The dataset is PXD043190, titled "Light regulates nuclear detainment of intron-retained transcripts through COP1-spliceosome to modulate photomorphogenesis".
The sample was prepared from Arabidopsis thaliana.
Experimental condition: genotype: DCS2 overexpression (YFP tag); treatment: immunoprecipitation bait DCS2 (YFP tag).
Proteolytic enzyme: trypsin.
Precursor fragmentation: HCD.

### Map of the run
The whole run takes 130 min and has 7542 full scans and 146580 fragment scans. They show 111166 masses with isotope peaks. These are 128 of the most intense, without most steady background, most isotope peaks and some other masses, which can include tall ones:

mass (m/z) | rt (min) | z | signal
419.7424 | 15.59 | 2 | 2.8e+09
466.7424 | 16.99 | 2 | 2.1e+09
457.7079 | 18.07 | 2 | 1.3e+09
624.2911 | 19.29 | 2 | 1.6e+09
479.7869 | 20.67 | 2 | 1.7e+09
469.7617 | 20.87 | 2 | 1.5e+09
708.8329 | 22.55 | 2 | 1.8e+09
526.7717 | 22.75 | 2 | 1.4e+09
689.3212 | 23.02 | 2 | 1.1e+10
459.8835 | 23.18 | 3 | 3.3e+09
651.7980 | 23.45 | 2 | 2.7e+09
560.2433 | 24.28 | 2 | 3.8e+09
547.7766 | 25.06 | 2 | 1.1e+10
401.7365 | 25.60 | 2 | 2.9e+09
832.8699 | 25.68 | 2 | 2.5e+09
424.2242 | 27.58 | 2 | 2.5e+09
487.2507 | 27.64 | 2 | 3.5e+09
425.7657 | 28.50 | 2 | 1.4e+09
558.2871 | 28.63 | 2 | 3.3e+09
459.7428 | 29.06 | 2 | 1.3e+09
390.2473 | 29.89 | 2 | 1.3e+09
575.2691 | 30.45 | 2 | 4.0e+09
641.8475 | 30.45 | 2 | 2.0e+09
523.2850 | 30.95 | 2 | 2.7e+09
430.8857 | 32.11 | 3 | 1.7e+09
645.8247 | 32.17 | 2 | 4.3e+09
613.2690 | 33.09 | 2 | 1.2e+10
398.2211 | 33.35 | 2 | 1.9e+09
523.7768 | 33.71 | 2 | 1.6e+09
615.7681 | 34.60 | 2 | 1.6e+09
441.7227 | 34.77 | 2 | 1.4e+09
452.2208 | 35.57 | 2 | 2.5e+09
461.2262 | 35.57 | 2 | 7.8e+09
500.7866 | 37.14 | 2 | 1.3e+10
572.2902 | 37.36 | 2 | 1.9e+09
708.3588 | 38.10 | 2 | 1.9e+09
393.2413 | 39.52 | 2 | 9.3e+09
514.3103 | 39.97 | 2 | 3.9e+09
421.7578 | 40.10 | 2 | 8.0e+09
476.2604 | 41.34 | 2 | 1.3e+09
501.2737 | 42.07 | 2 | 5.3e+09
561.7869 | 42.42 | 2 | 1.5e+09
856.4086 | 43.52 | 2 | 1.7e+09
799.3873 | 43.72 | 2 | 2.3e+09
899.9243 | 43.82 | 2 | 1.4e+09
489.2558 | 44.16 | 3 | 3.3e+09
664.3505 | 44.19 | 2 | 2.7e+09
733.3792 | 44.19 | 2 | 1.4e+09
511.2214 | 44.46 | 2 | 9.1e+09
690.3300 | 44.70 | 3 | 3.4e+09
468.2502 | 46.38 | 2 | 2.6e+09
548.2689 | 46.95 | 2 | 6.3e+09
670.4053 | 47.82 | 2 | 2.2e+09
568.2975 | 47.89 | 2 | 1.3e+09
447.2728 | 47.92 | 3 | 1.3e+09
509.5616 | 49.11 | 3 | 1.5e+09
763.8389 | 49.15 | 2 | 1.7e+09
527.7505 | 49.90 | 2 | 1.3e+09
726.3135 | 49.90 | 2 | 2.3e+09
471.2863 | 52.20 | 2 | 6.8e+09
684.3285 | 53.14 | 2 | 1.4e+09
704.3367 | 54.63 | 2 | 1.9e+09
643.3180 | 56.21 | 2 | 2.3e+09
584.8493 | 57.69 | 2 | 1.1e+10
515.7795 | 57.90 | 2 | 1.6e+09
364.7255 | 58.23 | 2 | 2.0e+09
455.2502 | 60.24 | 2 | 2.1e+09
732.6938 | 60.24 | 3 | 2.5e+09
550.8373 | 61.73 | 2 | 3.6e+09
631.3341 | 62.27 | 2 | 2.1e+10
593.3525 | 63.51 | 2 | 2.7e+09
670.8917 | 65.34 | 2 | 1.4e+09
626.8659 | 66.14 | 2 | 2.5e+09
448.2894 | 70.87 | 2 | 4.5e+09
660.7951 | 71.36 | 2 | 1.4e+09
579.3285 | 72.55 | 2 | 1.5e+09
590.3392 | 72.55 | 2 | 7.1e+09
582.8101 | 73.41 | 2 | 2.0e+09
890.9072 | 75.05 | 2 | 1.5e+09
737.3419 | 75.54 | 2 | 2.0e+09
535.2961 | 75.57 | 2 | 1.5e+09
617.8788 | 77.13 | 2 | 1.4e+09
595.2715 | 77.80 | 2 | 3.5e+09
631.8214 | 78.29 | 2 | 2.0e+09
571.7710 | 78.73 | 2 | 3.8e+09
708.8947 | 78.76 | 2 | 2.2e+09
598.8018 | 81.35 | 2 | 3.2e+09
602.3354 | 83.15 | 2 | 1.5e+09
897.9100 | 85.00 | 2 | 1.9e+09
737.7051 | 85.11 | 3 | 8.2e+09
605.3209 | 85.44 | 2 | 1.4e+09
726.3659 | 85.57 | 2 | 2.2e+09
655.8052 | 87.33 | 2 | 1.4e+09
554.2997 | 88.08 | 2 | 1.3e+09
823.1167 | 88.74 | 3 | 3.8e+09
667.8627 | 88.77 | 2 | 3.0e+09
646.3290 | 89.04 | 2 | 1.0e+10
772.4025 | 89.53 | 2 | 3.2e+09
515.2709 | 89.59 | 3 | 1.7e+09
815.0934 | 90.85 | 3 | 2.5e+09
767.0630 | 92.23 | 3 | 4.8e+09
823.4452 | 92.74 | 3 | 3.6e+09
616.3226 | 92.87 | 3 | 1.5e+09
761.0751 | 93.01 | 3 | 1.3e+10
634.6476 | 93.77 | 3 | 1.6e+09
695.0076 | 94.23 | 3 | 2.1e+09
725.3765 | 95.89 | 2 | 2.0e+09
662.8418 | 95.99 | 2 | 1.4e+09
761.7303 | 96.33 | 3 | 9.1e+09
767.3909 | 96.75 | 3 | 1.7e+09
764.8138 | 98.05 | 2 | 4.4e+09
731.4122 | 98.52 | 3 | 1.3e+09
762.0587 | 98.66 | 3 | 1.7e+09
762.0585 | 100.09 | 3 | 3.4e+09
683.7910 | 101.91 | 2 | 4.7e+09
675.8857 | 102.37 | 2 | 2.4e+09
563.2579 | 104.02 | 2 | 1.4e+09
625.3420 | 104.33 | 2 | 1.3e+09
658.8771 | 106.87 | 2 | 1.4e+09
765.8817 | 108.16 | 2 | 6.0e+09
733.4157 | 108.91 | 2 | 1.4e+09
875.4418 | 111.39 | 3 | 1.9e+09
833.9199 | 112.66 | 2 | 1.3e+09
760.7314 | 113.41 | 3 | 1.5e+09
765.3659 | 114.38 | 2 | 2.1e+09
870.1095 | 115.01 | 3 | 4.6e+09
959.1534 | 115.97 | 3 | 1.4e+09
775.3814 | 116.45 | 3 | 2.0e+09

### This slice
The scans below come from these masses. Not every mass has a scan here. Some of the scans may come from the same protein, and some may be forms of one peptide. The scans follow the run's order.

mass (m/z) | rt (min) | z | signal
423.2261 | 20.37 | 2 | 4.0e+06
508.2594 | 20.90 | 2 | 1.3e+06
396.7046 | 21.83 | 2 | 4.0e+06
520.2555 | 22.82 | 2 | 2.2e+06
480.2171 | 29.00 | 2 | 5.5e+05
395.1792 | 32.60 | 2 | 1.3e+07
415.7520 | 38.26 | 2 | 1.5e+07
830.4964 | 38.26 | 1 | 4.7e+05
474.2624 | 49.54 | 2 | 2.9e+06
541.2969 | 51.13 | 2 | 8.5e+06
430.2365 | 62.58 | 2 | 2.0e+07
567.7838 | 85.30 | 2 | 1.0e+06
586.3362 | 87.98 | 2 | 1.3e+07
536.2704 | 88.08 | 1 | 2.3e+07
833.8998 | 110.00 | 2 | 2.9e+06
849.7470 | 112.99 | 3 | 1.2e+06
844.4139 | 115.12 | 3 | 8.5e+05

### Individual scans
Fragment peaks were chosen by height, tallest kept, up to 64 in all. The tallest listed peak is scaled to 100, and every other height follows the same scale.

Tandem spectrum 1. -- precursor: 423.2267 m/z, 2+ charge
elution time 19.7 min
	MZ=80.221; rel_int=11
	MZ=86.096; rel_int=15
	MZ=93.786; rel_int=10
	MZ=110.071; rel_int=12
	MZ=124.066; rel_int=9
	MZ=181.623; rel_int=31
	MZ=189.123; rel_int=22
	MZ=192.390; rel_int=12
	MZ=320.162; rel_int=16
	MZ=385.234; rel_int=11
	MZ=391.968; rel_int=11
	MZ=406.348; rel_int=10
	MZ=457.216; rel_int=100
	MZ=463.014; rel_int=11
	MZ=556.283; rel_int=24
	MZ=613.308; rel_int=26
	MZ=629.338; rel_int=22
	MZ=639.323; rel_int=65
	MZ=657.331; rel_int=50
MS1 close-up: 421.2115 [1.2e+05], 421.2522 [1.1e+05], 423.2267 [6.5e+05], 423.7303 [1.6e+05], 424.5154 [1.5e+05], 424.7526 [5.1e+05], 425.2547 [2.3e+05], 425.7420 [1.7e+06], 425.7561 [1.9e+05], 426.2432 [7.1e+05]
Top candidate: RGENTVVA, probability 0.40
Explained peaks:
- 457.216: b4
- 639.323: b6-18
- 657.331: b6
- 629.338: a6
- 189.123: y2
- 320.162: b6-18(2+)

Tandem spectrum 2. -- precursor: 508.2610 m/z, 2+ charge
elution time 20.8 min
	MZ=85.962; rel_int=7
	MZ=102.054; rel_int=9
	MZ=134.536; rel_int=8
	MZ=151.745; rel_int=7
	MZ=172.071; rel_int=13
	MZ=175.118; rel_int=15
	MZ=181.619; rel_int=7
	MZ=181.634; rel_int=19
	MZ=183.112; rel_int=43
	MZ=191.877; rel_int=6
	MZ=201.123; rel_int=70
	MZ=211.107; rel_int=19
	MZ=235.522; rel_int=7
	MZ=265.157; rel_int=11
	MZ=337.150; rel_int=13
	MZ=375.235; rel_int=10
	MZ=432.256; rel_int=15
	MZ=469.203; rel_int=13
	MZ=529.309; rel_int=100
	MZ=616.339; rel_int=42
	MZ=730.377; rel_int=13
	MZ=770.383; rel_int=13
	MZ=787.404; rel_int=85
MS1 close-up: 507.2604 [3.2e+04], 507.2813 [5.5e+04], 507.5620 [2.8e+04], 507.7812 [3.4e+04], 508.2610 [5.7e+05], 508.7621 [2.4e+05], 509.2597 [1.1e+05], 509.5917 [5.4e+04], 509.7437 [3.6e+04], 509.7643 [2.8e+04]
Top candidate: EVGNSPGSIR, probability 0.99
Explained peaks:
- 529.309: y5
- 787.404: y8
- 201.123: a2
- 616.339: y6
- 211.107: b2-18
- 175.118: y1
- 432.256: y4
- 730.377: y7
- 770.383: y8-17
- 469.203: b5-18
- 172.071: internal GN
- 265.157: y5(2+)
- 375.235: y3
- 102.054: a1

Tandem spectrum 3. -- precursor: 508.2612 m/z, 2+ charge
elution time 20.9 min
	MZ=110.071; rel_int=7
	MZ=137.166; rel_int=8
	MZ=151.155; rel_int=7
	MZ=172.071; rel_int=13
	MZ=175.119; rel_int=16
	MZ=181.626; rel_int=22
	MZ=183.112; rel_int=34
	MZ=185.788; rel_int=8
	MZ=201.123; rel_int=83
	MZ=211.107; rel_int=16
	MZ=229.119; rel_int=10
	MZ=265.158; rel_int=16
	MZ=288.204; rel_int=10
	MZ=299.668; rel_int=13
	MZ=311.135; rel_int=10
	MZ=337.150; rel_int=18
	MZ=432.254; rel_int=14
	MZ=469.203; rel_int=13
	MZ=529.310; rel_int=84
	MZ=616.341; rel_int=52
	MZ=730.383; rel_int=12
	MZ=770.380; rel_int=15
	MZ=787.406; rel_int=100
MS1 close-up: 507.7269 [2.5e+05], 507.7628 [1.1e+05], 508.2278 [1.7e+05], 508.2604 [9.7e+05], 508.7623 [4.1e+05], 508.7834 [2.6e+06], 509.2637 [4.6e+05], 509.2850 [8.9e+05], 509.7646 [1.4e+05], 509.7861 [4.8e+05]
The same precursor as scan 2 and at about the same time. Recurring here: that scan's y1, y4, y5, y5(2+), y6, y7 and y8.
Top candidate: EVGNSPGSIR, probability 0.99
Explained peaks:
- 787.406: y8
- 529.310: y5
- 201.123: a2
- 616.341: y6
- 175.119: y1
- 211.107: b2-18
- 265.158: y5(2+)
- 770.380: y8-17
- 432.254: y4
- 299.668: y6-18(2+)
- 172.071: internal GN
- 469.203: b5-18
- 730.383: y7
- 288.204: y2
- 229.119: b2

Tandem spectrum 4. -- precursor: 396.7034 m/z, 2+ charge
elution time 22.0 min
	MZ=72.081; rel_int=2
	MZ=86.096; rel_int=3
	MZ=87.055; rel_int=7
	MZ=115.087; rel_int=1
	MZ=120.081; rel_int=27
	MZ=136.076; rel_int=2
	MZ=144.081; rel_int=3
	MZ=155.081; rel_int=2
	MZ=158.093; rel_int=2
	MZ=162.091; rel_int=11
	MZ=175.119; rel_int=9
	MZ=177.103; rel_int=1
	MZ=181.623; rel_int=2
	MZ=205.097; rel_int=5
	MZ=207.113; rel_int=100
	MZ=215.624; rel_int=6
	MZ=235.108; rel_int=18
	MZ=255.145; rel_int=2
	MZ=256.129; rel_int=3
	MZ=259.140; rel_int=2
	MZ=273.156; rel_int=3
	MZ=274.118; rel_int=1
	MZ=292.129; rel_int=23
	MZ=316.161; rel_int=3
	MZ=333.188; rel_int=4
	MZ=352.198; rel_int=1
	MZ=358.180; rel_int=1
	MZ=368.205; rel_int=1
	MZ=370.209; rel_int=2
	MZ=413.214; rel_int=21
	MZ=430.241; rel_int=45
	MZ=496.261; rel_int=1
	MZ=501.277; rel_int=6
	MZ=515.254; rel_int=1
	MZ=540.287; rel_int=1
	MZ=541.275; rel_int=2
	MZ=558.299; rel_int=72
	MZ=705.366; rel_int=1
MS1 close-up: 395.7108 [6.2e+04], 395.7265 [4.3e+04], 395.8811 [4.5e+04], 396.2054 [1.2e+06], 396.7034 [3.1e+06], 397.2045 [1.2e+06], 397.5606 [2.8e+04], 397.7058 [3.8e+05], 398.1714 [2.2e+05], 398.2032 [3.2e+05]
Top candidate: SFGAPGTR, probability 0.99
Explained peaks:
- 207.113: a2
- 558.299: y6
- 430.241: y4
- 120.081: Imm-F
- 292.129: b3
- 413.214: y4-17
- 235.108: b2
- 175.119: y1
- 215.624: y4(2+)
- 501.277: y5
- 205.097: internal FG
- 333.188: y3
- 256.129: internal PGT
- 316.161: y3-17
- 158.093: y1-17
- 259.140: y2-17
- 155.081: internal PG
- 541.275: y6-17
- 274.118: b3-18
- 177.103: internal FG-28
- 540.287: y6-18
- 705.366: y7

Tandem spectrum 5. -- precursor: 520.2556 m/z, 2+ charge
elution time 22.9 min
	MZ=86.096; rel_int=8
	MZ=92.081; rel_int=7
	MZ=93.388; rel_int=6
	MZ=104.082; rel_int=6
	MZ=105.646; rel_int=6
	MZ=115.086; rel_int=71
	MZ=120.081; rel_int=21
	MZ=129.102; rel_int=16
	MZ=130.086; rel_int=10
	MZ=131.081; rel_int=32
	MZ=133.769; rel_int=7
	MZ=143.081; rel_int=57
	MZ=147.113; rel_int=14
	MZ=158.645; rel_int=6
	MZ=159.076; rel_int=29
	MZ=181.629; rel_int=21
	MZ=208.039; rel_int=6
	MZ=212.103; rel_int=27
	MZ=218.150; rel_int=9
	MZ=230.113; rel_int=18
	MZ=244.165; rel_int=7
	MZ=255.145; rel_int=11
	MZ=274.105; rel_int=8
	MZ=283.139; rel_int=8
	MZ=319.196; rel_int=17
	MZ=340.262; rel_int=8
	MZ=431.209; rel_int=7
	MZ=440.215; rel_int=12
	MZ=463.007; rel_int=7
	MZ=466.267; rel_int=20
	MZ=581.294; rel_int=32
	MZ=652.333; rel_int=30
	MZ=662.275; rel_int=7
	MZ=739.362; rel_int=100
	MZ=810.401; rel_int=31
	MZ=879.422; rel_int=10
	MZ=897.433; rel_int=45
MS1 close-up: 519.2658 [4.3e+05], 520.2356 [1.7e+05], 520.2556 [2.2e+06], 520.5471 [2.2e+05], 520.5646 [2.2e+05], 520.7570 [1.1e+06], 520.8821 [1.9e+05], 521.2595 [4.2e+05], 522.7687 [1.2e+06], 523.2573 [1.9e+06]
Top candidate: AASASADFTAK, probability 0.99
Explained peaks:
- 739.362: y7
- 115.086: a2
- 143.081: b2
- 897.433: y9
- 581.294: y5
- 131.081: internal AS-28
- 810.401: y8
- 652.333: y6
- 159.076: internal AS
- 212.103: b3-18
- 120.081: Imm-F
- 466.267: y4
- 230.113: b3
- 319.196: y3
- 129.102: y1-18
- 147.113: y1
- 440.215: y9-18(2+)
- 879.422: y9-18
- 130.086: y1-17
- 218.150: y2
- 283.139: b4-18
- 274.105: internal SAD

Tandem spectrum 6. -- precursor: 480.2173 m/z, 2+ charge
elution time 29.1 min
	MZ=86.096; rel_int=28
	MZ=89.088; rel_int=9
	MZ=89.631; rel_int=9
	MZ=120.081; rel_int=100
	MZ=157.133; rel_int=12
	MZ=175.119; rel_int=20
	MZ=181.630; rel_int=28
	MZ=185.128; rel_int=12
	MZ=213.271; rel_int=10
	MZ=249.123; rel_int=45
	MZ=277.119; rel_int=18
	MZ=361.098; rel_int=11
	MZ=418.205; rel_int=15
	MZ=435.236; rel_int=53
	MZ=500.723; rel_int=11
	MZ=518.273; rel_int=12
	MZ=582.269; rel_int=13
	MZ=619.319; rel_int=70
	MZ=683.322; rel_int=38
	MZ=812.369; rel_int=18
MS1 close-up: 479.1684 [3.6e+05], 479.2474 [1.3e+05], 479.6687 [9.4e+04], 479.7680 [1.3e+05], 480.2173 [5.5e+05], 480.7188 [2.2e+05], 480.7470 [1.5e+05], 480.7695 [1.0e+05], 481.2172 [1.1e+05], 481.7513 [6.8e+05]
Top candidate: no confident match

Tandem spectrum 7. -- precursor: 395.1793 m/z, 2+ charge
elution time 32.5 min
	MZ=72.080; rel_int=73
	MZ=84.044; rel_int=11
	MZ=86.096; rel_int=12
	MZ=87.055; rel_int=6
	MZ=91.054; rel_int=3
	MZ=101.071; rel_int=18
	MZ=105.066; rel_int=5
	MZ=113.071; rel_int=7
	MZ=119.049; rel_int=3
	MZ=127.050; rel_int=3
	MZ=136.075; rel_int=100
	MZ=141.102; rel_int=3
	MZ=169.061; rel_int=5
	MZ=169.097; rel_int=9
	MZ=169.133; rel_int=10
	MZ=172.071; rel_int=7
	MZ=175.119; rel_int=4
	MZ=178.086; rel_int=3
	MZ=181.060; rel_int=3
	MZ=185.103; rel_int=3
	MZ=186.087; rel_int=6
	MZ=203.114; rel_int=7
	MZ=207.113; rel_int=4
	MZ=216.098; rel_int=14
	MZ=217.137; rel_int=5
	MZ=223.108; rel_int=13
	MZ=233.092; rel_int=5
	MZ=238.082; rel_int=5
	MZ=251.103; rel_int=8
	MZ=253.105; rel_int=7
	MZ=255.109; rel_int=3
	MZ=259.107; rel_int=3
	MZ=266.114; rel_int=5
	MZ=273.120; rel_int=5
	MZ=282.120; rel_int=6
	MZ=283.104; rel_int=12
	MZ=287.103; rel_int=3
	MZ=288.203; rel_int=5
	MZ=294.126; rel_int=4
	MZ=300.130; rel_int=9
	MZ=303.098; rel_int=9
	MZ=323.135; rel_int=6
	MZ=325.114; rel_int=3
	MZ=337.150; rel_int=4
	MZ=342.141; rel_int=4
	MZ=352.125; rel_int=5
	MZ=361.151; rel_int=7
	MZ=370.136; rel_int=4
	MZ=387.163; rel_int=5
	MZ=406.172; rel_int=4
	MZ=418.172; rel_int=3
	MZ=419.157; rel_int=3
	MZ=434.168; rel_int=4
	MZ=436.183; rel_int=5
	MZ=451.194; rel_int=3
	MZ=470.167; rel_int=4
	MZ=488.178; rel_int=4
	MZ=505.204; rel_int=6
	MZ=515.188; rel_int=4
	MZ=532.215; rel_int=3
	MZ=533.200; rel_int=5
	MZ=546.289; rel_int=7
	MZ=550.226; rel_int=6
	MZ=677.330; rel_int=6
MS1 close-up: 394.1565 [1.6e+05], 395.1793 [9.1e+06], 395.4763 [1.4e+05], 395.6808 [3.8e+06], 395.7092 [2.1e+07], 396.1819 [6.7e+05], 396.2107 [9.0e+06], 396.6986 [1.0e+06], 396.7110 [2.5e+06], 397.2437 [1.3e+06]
Top candidate: not identified

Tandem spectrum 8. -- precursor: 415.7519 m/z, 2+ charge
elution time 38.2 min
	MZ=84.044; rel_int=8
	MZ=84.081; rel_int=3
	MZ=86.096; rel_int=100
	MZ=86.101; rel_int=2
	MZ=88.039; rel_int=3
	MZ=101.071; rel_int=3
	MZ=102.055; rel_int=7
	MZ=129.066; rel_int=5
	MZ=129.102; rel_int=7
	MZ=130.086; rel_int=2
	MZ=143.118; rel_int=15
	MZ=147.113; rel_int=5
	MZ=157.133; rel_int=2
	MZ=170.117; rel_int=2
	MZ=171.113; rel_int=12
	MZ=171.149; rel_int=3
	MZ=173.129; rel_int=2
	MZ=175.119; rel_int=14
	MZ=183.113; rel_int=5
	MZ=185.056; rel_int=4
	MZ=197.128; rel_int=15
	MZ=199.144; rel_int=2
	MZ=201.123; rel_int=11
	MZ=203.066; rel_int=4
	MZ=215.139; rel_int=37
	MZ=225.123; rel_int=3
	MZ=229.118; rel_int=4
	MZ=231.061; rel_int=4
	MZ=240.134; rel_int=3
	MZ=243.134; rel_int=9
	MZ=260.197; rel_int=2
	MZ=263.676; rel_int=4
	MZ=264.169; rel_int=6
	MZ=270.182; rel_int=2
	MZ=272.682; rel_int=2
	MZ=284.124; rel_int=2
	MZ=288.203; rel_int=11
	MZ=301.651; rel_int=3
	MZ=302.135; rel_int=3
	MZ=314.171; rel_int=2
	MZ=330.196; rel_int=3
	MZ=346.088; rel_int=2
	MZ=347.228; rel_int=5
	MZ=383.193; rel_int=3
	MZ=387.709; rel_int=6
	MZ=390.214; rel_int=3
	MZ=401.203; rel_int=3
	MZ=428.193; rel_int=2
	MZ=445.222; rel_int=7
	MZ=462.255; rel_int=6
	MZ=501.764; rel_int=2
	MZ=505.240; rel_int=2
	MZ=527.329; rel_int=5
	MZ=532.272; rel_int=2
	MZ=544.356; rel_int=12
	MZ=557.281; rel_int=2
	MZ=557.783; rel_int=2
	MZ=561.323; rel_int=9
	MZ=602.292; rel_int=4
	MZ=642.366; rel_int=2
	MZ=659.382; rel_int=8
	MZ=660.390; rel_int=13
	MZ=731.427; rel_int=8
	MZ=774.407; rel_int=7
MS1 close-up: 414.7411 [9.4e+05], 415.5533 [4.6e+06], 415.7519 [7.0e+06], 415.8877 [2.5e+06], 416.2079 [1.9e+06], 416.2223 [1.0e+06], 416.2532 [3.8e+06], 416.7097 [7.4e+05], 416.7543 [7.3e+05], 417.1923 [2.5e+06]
Top candidate: VAVVDSIK, probability 0.98
Explained peaks:
- 86.096: Imm-L/I
- 143.118: a2
- 660.390: y6
- 171.113: b2
- 201.123: internal SI
- 561.323: y5
- 731.427: y7
- 129.102: y1-18
- 462.255: y4
- 147.113: y1
- 347.228: y3
- 183.113: internal SI-18
- 203.066: internal DS
- 185.056: internal DS-18
- 84.081: Imm-K-17
- 401.203: internal VVDS
- 88.039: Imm-D
- 171.149: internal VV-28
- 302.135: internal VDS
- 199.144: internal VV
- 260.197: y2
- 130.086: y1-17
- 284.124: internal VDS-18
- 270.182: b3
- 173.129: internal SI-28
- 314.171: internal VVD

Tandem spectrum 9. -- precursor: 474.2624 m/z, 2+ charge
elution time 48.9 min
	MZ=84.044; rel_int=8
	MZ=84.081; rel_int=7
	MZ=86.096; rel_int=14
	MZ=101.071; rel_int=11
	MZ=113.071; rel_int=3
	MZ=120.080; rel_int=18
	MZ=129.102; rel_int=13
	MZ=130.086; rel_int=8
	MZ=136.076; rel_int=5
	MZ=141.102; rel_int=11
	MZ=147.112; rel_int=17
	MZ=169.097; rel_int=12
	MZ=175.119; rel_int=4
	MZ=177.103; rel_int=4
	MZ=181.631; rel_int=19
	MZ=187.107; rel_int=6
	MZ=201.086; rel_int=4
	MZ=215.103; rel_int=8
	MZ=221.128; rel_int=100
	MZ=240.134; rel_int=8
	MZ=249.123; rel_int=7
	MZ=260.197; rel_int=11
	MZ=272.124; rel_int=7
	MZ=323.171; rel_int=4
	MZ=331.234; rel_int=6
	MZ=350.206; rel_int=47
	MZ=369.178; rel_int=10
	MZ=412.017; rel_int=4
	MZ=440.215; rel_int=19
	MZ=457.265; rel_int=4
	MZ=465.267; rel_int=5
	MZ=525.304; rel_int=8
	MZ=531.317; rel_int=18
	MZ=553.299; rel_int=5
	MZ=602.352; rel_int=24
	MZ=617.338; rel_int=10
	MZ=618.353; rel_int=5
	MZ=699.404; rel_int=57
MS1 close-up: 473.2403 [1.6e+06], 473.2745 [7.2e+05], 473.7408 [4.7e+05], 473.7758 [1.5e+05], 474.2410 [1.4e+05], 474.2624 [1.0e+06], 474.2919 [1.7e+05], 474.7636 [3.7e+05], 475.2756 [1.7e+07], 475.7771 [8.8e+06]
Top candidate: TFPAAEALK, probability 0.99
Explained peaks:
- 221.128: a2
- 699.404: y7
- 350.206: y7(2+)
- 602.352: y6
- 440.215: internal PAAEA
- 120.080: Imm-F
- 531.317: y5
- 147.112: y1
- 86.096: Imm-L/I
- 129.102: y1-18
- 169.097: internal PA
- 260.197: y2
- 141.102: internal PA-28
- 369.178: internal PAAE
- 84.044: Imm-E-18
- 240.134: internal PAA
- 130.086: y1-17
- 84.081: Imm-K-17
- 272.124: internal AAE
- 249.123: b2
- 331.234: y3
- 553.299: internal PAAEAL
- 201.086: internal AE

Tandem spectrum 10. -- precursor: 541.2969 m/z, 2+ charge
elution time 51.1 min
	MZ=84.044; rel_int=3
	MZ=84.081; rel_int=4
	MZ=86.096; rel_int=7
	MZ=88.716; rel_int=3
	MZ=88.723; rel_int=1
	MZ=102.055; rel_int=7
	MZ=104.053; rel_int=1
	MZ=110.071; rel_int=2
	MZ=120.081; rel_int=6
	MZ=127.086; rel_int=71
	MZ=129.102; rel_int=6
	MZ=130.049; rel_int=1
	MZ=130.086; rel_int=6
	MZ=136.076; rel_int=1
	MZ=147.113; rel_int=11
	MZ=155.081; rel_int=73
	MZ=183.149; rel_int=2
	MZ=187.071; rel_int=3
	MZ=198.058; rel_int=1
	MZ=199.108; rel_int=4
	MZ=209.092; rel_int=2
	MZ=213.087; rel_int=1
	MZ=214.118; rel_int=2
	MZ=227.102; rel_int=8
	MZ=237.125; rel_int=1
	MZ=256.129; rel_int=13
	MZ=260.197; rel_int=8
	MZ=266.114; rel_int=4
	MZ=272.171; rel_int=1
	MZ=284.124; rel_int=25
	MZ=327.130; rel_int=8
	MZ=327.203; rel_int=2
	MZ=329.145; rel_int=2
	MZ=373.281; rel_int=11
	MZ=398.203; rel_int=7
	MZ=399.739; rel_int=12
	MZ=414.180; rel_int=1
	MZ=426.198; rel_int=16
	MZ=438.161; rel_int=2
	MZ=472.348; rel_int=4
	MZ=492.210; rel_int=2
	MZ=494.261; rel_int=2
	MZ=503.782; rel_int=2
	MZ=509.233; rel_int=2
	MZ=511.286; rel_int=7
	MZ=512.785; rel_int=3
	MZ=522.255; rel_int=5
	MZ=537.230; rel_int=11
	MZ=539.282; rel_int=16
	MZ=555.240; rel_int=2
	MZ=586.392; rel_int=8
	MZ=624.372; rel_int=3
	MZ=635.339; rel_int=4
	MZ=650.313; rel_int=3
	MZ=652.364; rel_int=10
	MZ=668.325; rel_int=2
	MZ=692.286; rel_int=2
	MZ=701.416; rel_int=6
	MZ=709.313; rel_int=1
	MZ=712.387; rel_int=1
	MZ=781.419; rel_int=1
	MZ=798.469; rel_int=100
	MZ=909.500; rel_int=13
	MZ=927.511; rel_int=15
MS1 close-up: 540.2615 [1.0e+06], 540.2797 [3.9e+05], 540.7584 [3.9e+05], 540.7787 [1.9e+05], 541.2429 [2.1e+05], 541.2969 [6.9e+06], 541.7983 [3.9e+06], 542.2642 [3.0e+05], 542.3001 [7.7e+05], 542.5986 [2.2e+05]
Top candidate: GPEPDNVLLK, probability 0.99
Explained peaks:
- 798.469: y7
- 155.081: b2
- 127.086: a2
- 284.124: b3
- 539.282: internal PDNVL
- 426.198: internal PDNV
- 927.511: y8
- 909.500: y8-18
- 256.129: a3
- 399.739: y7(2+)
- 147.113: y1
- 373.281: y3
- 652.364: internal PDNVLL
- 586.392: y5
- 260.197: y2
- 327.130: internal PDN
- 227.102: internal PE
- 102.055: Imm-E
- 86.096: Imm-L/I
- 129.102: y1-18
- 701.416: y6
- 130.086: y1-17
- 266.114: b3-18
- 84.081: Imm-K-17
- 199.108: internal PE-28
- 472.348: y4
- 84.044: Imm-E-18
- 512.785: y9(2+)
- 214.118: internal NV
- 327.203: internal NVL
- 329.145: internal DNV
- 692.286: b7-17
- 503.782: y9-18(2+)
- 209.092: internal PE-18
- 213.087: internal PD
- 709.313: b7

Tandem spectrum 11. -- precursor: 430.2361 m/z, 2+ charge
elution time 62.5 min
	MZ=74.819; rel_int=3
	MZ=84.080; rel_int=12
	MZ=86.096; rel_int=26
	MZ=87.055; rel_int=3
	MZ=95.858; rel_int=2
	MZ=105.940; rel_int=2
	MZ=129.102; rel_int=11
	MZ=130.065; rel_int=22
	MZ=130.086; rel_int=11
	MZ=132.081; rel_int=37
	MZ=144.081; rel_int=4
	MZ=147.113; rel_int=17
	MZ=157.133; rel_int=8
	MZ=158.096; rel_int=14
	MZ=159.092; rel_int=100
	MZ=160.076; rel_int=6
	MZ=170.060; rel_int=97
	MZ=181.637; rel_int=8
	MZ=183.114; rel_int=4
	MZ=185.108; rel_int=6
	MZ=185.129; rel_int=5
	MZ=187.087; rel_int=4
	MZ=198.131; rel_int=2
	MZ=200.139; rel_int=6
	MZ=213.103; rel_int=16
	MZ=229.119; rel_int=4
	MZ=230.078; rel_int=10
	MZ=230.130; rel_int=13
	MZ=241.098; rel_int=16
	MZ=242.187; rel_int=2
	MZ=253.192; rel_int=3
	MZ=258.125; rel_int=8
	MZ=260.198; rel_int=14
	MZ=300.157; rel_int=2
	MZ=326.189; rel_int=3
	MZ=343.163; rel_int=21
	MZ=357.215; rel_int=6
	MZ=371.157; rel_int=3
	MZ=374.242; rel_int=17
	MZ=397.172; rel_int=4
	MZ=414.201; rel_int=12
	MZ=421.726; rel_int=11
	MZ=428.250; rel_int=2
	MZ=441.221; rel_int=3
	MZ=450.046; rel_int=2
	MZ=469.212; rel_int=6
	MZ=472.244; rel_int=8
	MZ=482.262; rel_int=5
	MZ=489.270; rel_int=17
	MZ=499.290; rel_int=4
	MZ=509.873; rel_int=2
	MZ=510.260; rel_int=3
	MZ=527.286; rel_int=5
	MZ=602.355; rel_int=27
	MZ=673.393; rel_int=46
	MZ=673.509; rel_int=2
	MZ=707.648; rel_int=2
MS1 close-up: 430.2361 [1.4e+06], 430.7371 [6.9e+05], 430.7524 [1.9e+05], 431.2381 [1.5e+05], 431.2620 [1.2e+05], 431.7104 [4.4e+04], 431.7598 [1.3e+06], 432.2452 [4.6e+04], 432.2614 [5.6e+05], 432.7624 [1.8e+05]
Top candidate: WALDNLK, probability 0.99
Explained peaks:
- 159.092: Imm-W
- 673.393: y6
- 602.355: y5
- 86.096: Imm-L/I
- 343.163: internal LDN
- 147.113: y1
- 489.270: y4
- 374.242: y3
- 260.198: y2
- 230.130: a2
- 414.201: internal ALDN
- 84.080: Imm-K-17
- 421.726: precursor-17(2+)
- 129.102: y1-18
- 130.086: y1-17
- 230.078: internal DN
- 258.125: b2
- 472.244: y4-17
- 157.133: internal AL-28
- 357.215: y3-17
- 185.129: internal AL
- 229.119: internal LD
- 87.055: Imm-N
- 242.187: y2-18
- 300.157: internal ALD

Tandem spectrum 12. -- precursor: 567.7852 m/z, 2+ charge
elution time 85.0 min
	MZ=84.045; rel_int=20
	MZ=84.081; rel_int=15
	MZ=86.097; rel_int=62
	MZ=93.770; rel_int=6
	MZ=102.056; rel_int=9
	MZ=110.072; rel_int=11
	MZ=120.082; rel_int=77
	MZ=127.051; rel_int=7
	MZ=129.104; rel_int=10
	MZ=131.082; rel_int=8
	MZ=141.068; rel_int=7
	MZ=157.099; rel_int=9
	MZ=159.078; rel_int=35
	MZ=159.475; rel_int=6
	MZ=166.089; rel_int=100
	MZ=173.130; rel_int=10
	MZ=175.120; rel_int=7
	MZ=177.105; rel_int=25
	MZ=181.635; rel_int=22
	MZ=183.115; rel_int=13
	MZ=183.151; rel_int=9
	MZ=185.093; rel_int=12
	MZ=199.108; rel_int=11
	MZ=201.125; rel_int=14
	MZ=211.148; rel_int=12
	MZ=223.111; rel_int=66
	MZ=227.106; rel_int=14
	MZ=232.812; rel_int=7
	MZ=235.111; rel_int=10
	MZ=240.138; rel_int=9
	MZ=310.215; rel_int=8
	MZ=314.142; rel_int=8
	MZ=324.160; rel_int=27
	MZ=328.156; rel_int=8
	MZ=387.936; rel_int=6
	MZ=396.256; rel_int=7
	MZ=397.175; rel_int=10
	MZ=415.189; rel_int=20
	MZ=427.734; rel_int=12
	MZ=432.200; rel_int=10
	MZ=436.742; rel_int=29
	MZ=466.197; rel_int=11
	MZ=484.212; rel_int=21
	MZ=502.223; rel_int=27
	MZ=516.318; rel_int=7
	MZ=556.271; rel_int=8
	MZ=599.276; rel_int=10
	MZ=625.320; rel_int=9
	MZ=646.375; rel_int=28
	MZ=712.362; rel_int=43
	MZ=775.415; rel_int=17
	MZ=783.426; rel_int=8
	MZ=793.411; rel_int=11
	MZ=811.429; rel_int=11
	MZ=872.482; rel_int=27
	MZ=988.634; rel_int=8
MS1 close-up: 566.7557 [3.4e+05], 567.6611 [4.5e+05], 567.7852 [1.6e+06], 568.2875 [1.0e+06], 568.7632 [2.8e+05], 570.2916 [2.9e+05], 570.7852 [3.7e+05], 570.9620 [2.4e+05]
Top candidate: SPETSPIVTGF, probability 0.99
Explained peaks:
- 166.089: y1
- 120.082: Imm-F
- 223.111: y2
- 86.097: Imm-L/I
- 712.362: b7
- 159.078: internal TG
- 502.223: b5
- 324.160: y3
- 484.212: b5-18
- 415.189: b4
- 84.045: Imm-E-18
- 201.125: internal VT
- 227.106: internal PE
- 183.115: internal VT-18
- 185.093: b2
- 211.148: internal PI
- 811.429: b8
- 599.276: b6
- 397.175: b4-18
- 173.130: internal VT-28
- 183.151: internal PI-28
- 157.099: a2
- 102.056: Imm-E
- 314.142: b3
- 310.215: internal PIV
- 328.156: internal PET
- 131.082: internal TG-28
- 141.068: internal TG-18

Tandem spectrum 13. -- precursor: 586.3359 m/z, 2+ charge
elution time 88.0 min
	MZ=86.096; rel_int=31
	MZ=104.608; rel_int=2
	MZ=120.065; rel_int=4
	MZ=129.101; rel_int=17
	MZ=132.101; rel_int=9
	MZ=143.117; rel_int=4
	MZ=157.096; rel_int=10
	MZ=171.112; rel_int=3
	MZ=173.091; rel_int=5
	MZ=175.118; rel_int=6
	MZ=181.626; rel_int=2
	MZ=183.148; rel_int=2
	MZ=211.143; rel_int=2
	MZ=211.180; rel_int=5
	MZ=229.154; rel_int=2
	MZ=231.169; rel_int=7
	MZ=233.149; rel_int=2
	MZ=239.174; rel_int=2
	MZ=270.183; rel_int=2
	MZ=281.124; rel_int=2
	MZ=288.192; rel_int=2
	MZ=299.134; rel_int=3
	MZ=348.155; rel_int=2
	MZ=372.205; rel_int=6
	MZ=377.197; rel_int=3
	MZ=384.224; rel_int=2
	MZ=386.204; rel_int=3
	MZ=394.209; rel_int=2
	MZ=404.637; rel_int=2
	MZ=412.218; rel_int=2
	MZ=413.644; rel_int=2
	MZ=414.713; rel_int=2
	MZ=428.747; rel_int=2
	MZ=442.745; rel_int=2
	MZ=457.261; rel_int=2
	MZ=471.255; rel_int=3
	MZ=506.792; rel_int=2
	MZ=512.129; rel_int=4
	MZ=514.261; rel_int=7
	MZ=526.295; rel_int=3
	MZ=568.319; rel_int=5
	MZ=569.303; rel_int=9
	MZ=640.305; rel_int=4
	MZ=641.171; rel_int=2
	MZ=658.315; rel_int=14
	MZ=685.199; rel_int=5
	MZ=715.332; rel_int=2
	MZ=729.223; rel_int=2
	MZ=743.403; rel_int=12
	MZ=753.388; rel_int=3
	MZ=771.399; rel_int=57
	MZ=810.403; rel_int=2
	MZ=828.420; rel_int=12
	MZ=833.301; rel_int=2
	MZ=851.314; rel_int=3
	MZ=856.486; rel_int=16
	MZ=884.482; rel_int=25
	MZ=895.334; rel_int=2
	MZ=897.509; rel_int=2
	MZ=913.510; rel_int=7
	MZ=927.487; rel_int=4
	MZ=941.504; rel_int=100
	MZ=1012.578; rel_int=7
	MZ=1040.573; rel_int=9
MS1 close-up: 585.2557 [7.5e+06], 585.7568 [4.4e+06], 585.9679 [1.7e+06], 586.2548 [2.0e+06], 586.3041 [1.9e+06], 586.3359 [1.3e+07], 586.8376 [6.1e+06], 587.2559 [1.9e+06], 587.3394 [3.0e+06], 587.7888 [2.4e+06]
Top candidate: LREDGSLIGVL, probability 0.99
Explained peaks:
- 941.504: b9
- 771.399: b7
- 86.096: Imm-L/I
- 884.482: b8
- 129.101: internal GV-28
- 856.486: a8
- 658.315: b6
- 743.403: a7
- 157.096: internal GV
- 132.101: y1
- 1040.573: b10
- 1012.578: a10
- 514.261: b4
- 231.169: y2
- 913.510: a9
- 143.117: internal IG-28
- 640.305: b6-18
- 753.388: b7-18
- 377.197: b7-18(2+)
- 386.204: b7(2+)
- 171.112: internal IG
- 471.255: b9(2+)
- 288.192: y3
- 270.183: y3-18
- 442.745: b8(2+)

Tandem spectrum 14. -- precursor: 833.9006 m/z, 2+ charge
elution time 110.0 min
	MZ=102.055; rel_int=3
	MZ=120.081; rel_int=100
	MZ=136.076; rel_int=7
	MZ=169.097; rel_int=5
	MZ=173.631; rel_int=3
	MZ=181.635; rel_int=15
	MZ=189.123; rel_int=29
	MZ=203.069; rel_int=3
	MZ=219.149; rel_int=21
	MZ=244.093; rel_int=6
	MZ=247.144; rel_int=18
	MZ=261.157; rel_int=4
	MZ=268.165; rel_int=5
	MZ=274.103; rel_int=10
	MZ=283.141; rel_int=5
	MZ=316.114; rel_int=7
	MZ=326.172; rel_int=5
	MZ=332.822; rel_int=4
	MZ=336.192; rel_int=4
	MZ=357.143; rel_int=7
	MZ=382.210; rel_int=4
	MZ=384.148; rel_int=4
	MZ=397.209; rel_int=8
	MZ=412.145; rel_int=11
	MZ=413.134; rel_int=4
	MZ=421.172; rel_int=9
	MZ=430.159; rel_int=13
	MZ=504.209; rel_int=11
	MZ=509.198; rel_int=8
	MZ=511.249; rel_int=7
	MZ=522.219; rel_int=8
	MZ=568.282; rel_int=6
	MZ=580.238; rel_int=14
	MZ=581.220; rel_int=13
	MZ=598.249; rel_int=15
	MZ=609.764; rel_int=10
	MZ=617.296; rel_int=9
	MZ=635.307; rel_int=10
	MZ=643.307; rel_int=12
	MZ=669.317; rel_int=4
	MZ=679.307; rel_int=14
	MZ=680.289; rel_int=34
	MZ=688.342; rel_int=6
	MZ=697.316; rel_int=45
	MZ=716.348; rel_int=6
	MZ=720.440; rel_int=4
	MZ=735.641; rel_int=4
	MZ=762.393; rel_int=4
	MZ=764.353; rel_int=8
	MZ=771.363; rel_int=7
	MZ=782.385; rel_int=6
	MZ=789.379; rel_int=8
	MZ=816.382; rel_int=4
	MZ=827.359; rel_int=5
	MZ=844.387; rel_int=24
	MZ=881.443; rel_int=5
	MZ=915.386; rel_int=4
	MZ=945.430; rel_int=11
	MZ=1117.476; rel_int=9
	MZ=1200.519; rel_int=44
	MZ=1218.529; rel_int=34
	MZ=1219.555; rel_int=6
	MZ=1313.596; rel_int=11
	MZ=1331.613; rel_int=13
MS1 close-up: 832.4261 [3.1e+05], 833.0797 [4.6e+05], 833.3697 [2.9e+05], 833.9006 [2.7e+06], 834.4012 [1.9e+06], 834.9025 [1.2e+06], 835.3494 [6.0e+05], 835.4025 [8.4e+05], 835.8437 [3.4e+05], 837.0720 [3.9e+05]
Top candidate: EGENPAVFTGDTLFVA, probability 0.99
Explained peaks:
- 120.081: Imm-F
- 697.316: b7
- 1200.519: b12-18
- 1218.529: b12
- 680.289: b7-17
- 189.123: y2
- 844.387: b8
- 219.149: internal VF-28
- 247.144: internal VF
- 598.249: b6
- 679.307: b7-18
- 580.238: b6-18
- 1331.613: b13
- 581.220: b6-17
- 430.159: b4
- 945.430: b9
- 1313.596: b13-18
- 412.145: b4-18
- 274.103: internal TGD
- 421.172: internal FTGD
- 1117.476: b11
- 509.198: b5-18
- 316.114: b3
- 244.093: internal EN
- 169.097: internal PA
- 268.165: internal PAV
- 283.141: internal NPA
- 827.359: b8-17
- 336.192: y3
- 669.317: a7
- 382.210: internal NPAV
- 413.134: b4-17
- 102.055: a1

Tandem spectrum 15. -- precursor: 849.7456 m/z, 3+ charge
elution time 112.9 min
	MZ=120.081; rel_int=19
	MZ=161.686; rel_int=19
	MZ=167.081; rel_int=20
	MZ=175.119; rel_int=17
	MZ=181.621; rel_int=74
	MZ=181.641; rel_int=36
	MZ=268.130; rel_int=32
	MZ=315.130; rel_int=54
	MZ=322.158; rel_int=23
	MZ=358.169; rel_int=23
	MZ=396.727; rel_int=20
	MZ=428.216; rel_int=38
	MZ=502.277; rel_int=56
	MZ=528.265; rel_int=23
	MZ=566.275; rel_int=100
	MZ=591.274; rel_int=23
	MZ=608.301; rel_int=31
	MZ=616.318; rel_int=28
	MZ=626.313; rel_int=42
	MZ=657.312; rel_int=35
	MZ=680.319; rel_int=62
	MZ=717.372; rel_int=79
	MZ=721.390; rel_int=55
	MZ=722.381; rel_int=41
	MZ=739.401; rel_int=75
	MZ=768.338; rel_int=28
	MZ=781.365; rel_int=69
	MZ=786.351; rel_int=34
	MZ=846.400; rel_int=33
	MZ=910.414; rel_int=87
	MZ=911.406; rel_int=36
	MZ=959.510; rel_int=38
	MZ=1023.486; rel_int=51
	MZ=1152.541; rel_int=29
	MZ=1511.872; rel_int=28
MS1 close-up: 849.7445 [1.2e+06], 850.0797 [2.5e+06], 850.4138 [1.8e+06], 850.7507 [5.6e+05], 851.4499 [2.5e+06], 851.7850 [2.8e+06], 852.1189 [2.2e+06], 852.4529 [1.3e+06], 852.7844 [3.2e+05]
Top candidate: QADLPTIPSTLEEELETNPFM(+15.99)R, probability 0.99
Explained peaks:
- 566.275: y4
- 910.414: y7
- 717.372: y6-64
- 739.401: b7
- 781.365: y6
- 680.319: y5
- 502.277: y4-64
- 721.390: b7-18
- 315.130: b3
- 1023.486: y8
- 626.313: b6
- 722.381: b7-17
- 428.216: b4
- 657.312: internal PSTLEE
- 608.301: b6-18
- 1152.541: y9
- 616.318: y5-64
- 528.265: internal PSTLE
- 322.158: y2
- 120.081: Imm-F
- 175.119: y1

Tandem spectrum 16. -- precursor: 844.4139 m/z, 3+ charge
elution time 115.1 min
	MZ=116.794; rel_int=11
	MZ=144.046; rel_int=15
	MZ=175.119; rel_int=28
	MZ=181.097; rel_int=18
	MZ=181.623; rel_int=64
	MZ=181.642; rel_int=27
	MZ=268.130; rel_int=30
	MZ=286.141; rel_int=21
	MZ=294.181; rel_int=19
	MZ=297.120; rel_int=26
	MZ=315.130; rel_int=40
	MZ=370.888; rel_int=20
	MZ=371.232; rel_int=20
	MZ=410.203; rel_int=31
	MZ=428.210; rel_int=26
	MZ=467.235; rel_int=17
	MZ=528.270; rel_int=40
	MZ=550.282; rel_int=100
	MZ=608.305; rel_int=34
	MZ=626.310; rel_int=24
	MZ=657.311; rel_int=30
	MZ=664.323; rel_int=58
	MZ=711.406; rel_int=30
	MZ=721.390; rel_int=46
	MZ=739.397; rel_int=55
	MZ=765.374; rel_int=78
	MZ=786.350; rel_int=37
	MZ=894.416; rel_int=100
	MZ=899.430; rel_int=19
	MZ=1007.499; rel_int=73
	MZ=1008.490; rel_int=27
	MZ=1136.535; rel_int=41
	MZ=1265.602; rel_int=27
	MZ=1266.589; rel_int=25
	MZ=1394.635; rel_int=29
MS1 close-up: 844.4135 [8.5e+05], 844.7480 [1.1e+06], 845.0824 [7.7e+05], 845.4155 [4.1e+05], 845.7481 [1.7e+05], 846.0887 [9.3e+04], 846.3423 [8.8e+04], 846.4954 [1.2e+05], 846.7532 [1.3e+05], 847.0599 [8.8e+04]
Relative to scan 15, the neutral mass is about 16.00 Da lighter. Recurring here: that scan's b3, b4, b6, b7 and y1. Shifted by that mass: that scan's y4 to 550.282, y5 to 664.323, y6 to 765.374, y7 to 894.416, y8 to 1007.499.
Top candidate: QADLPTIPSTLEEELETNPFMR, probability 0.99
Explained peaks:
- 894.416: y7
- 550.282: y4
- 765.374: y6
- 1007.499: y8
- 664.323: y5
- 739.397: b7
- 721.390: b7-18
- 1136.535: y9
- 315.130: b3
- 528.270: internal PSTLE
- 608.305: b6-18
- 410.203: b4-18
- 657.311: internal PSTLEE
- 268.130: internal PST-18
- 711.406: a7
- 1394.635: y11
- 175.119: y1
- 1265.602: y10
- 297.120: b3-18
- 428.210: b4
- 626.310: b6
- 286.141: internal PST

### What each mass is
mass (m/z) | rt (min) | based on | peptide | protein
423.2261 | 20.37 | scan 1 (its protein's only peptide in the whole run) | RGENTVVA (only a guess) | At2g04865, if the peptide is right (rests on one peptide)
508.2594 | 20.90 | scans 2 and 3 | EVGNSPGSIR | XIW1
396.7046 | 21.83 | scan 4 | SFGAPGTR | CARA
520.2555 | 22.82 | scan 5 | AASASADFTAK | XIW1
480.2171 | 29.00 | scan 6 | unknown | -
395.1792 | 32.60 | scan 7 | unknown | -
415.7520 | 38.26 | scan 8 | VAVVDSIK | Uncharacterized protein At2g46100 (O82358)
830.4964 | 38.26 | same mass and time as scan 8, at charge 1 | VAVVDSIK | Uncharacterized protein At2g46100 (O82358)
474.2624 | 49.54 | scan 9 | TFPAAEALK | CARA
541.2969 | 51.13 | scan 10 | GPEPDNVLLK | Uncharacterized protein At2g46100 (O82358)
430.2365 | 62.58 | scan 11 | WALDNLK | F21M12.12
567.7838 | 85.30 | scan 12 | SPETSPIVTGF | Uncharacterized protein At2g46100 (O82358)
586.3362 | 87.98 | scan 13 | LREDGSLIGVL | CARA
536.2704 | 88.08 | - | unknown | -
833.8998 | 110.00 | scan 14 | EGENPAVFTGDTLFVA | GLX2-2
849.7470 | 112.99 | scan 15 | QADLPTIPSTLEEELETNPFM(+15.99)R | GLX2-2
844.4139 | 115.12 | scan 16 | QADLPTIPSTLEEELETNPFMR | GLX2-2

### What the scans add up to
- Scans 2, 3 and 5: 2 peptides of Serine-threonine kinase receptor-associated protein (XIW1, Q9XI22). These scans cover residues 71-81 and 135-144 of its 333 residues.
- Scans 4, 9 and 13: 3 peptides of Carbamoyl phosphate synthase small chain, chloroplastic (CARA, Q9LVW7). These scans cover residues 72-79, 175-185 and 272-280 of its 430 residues.
- Scans 8, 10 and 12: 3 peptides of Uncharacterized protein At2g46100 (O82358). These scans cover residues 53-62, 80-90 and 103-110 of its 286 residues.
- Scans 14, 15 and 16: 2 peptides of Hydroxyacylglutathione hydrolase cytoplasmic (GLX2-2, O24496). These scans cover residues 125-140 and 206-227 of its 258 residues.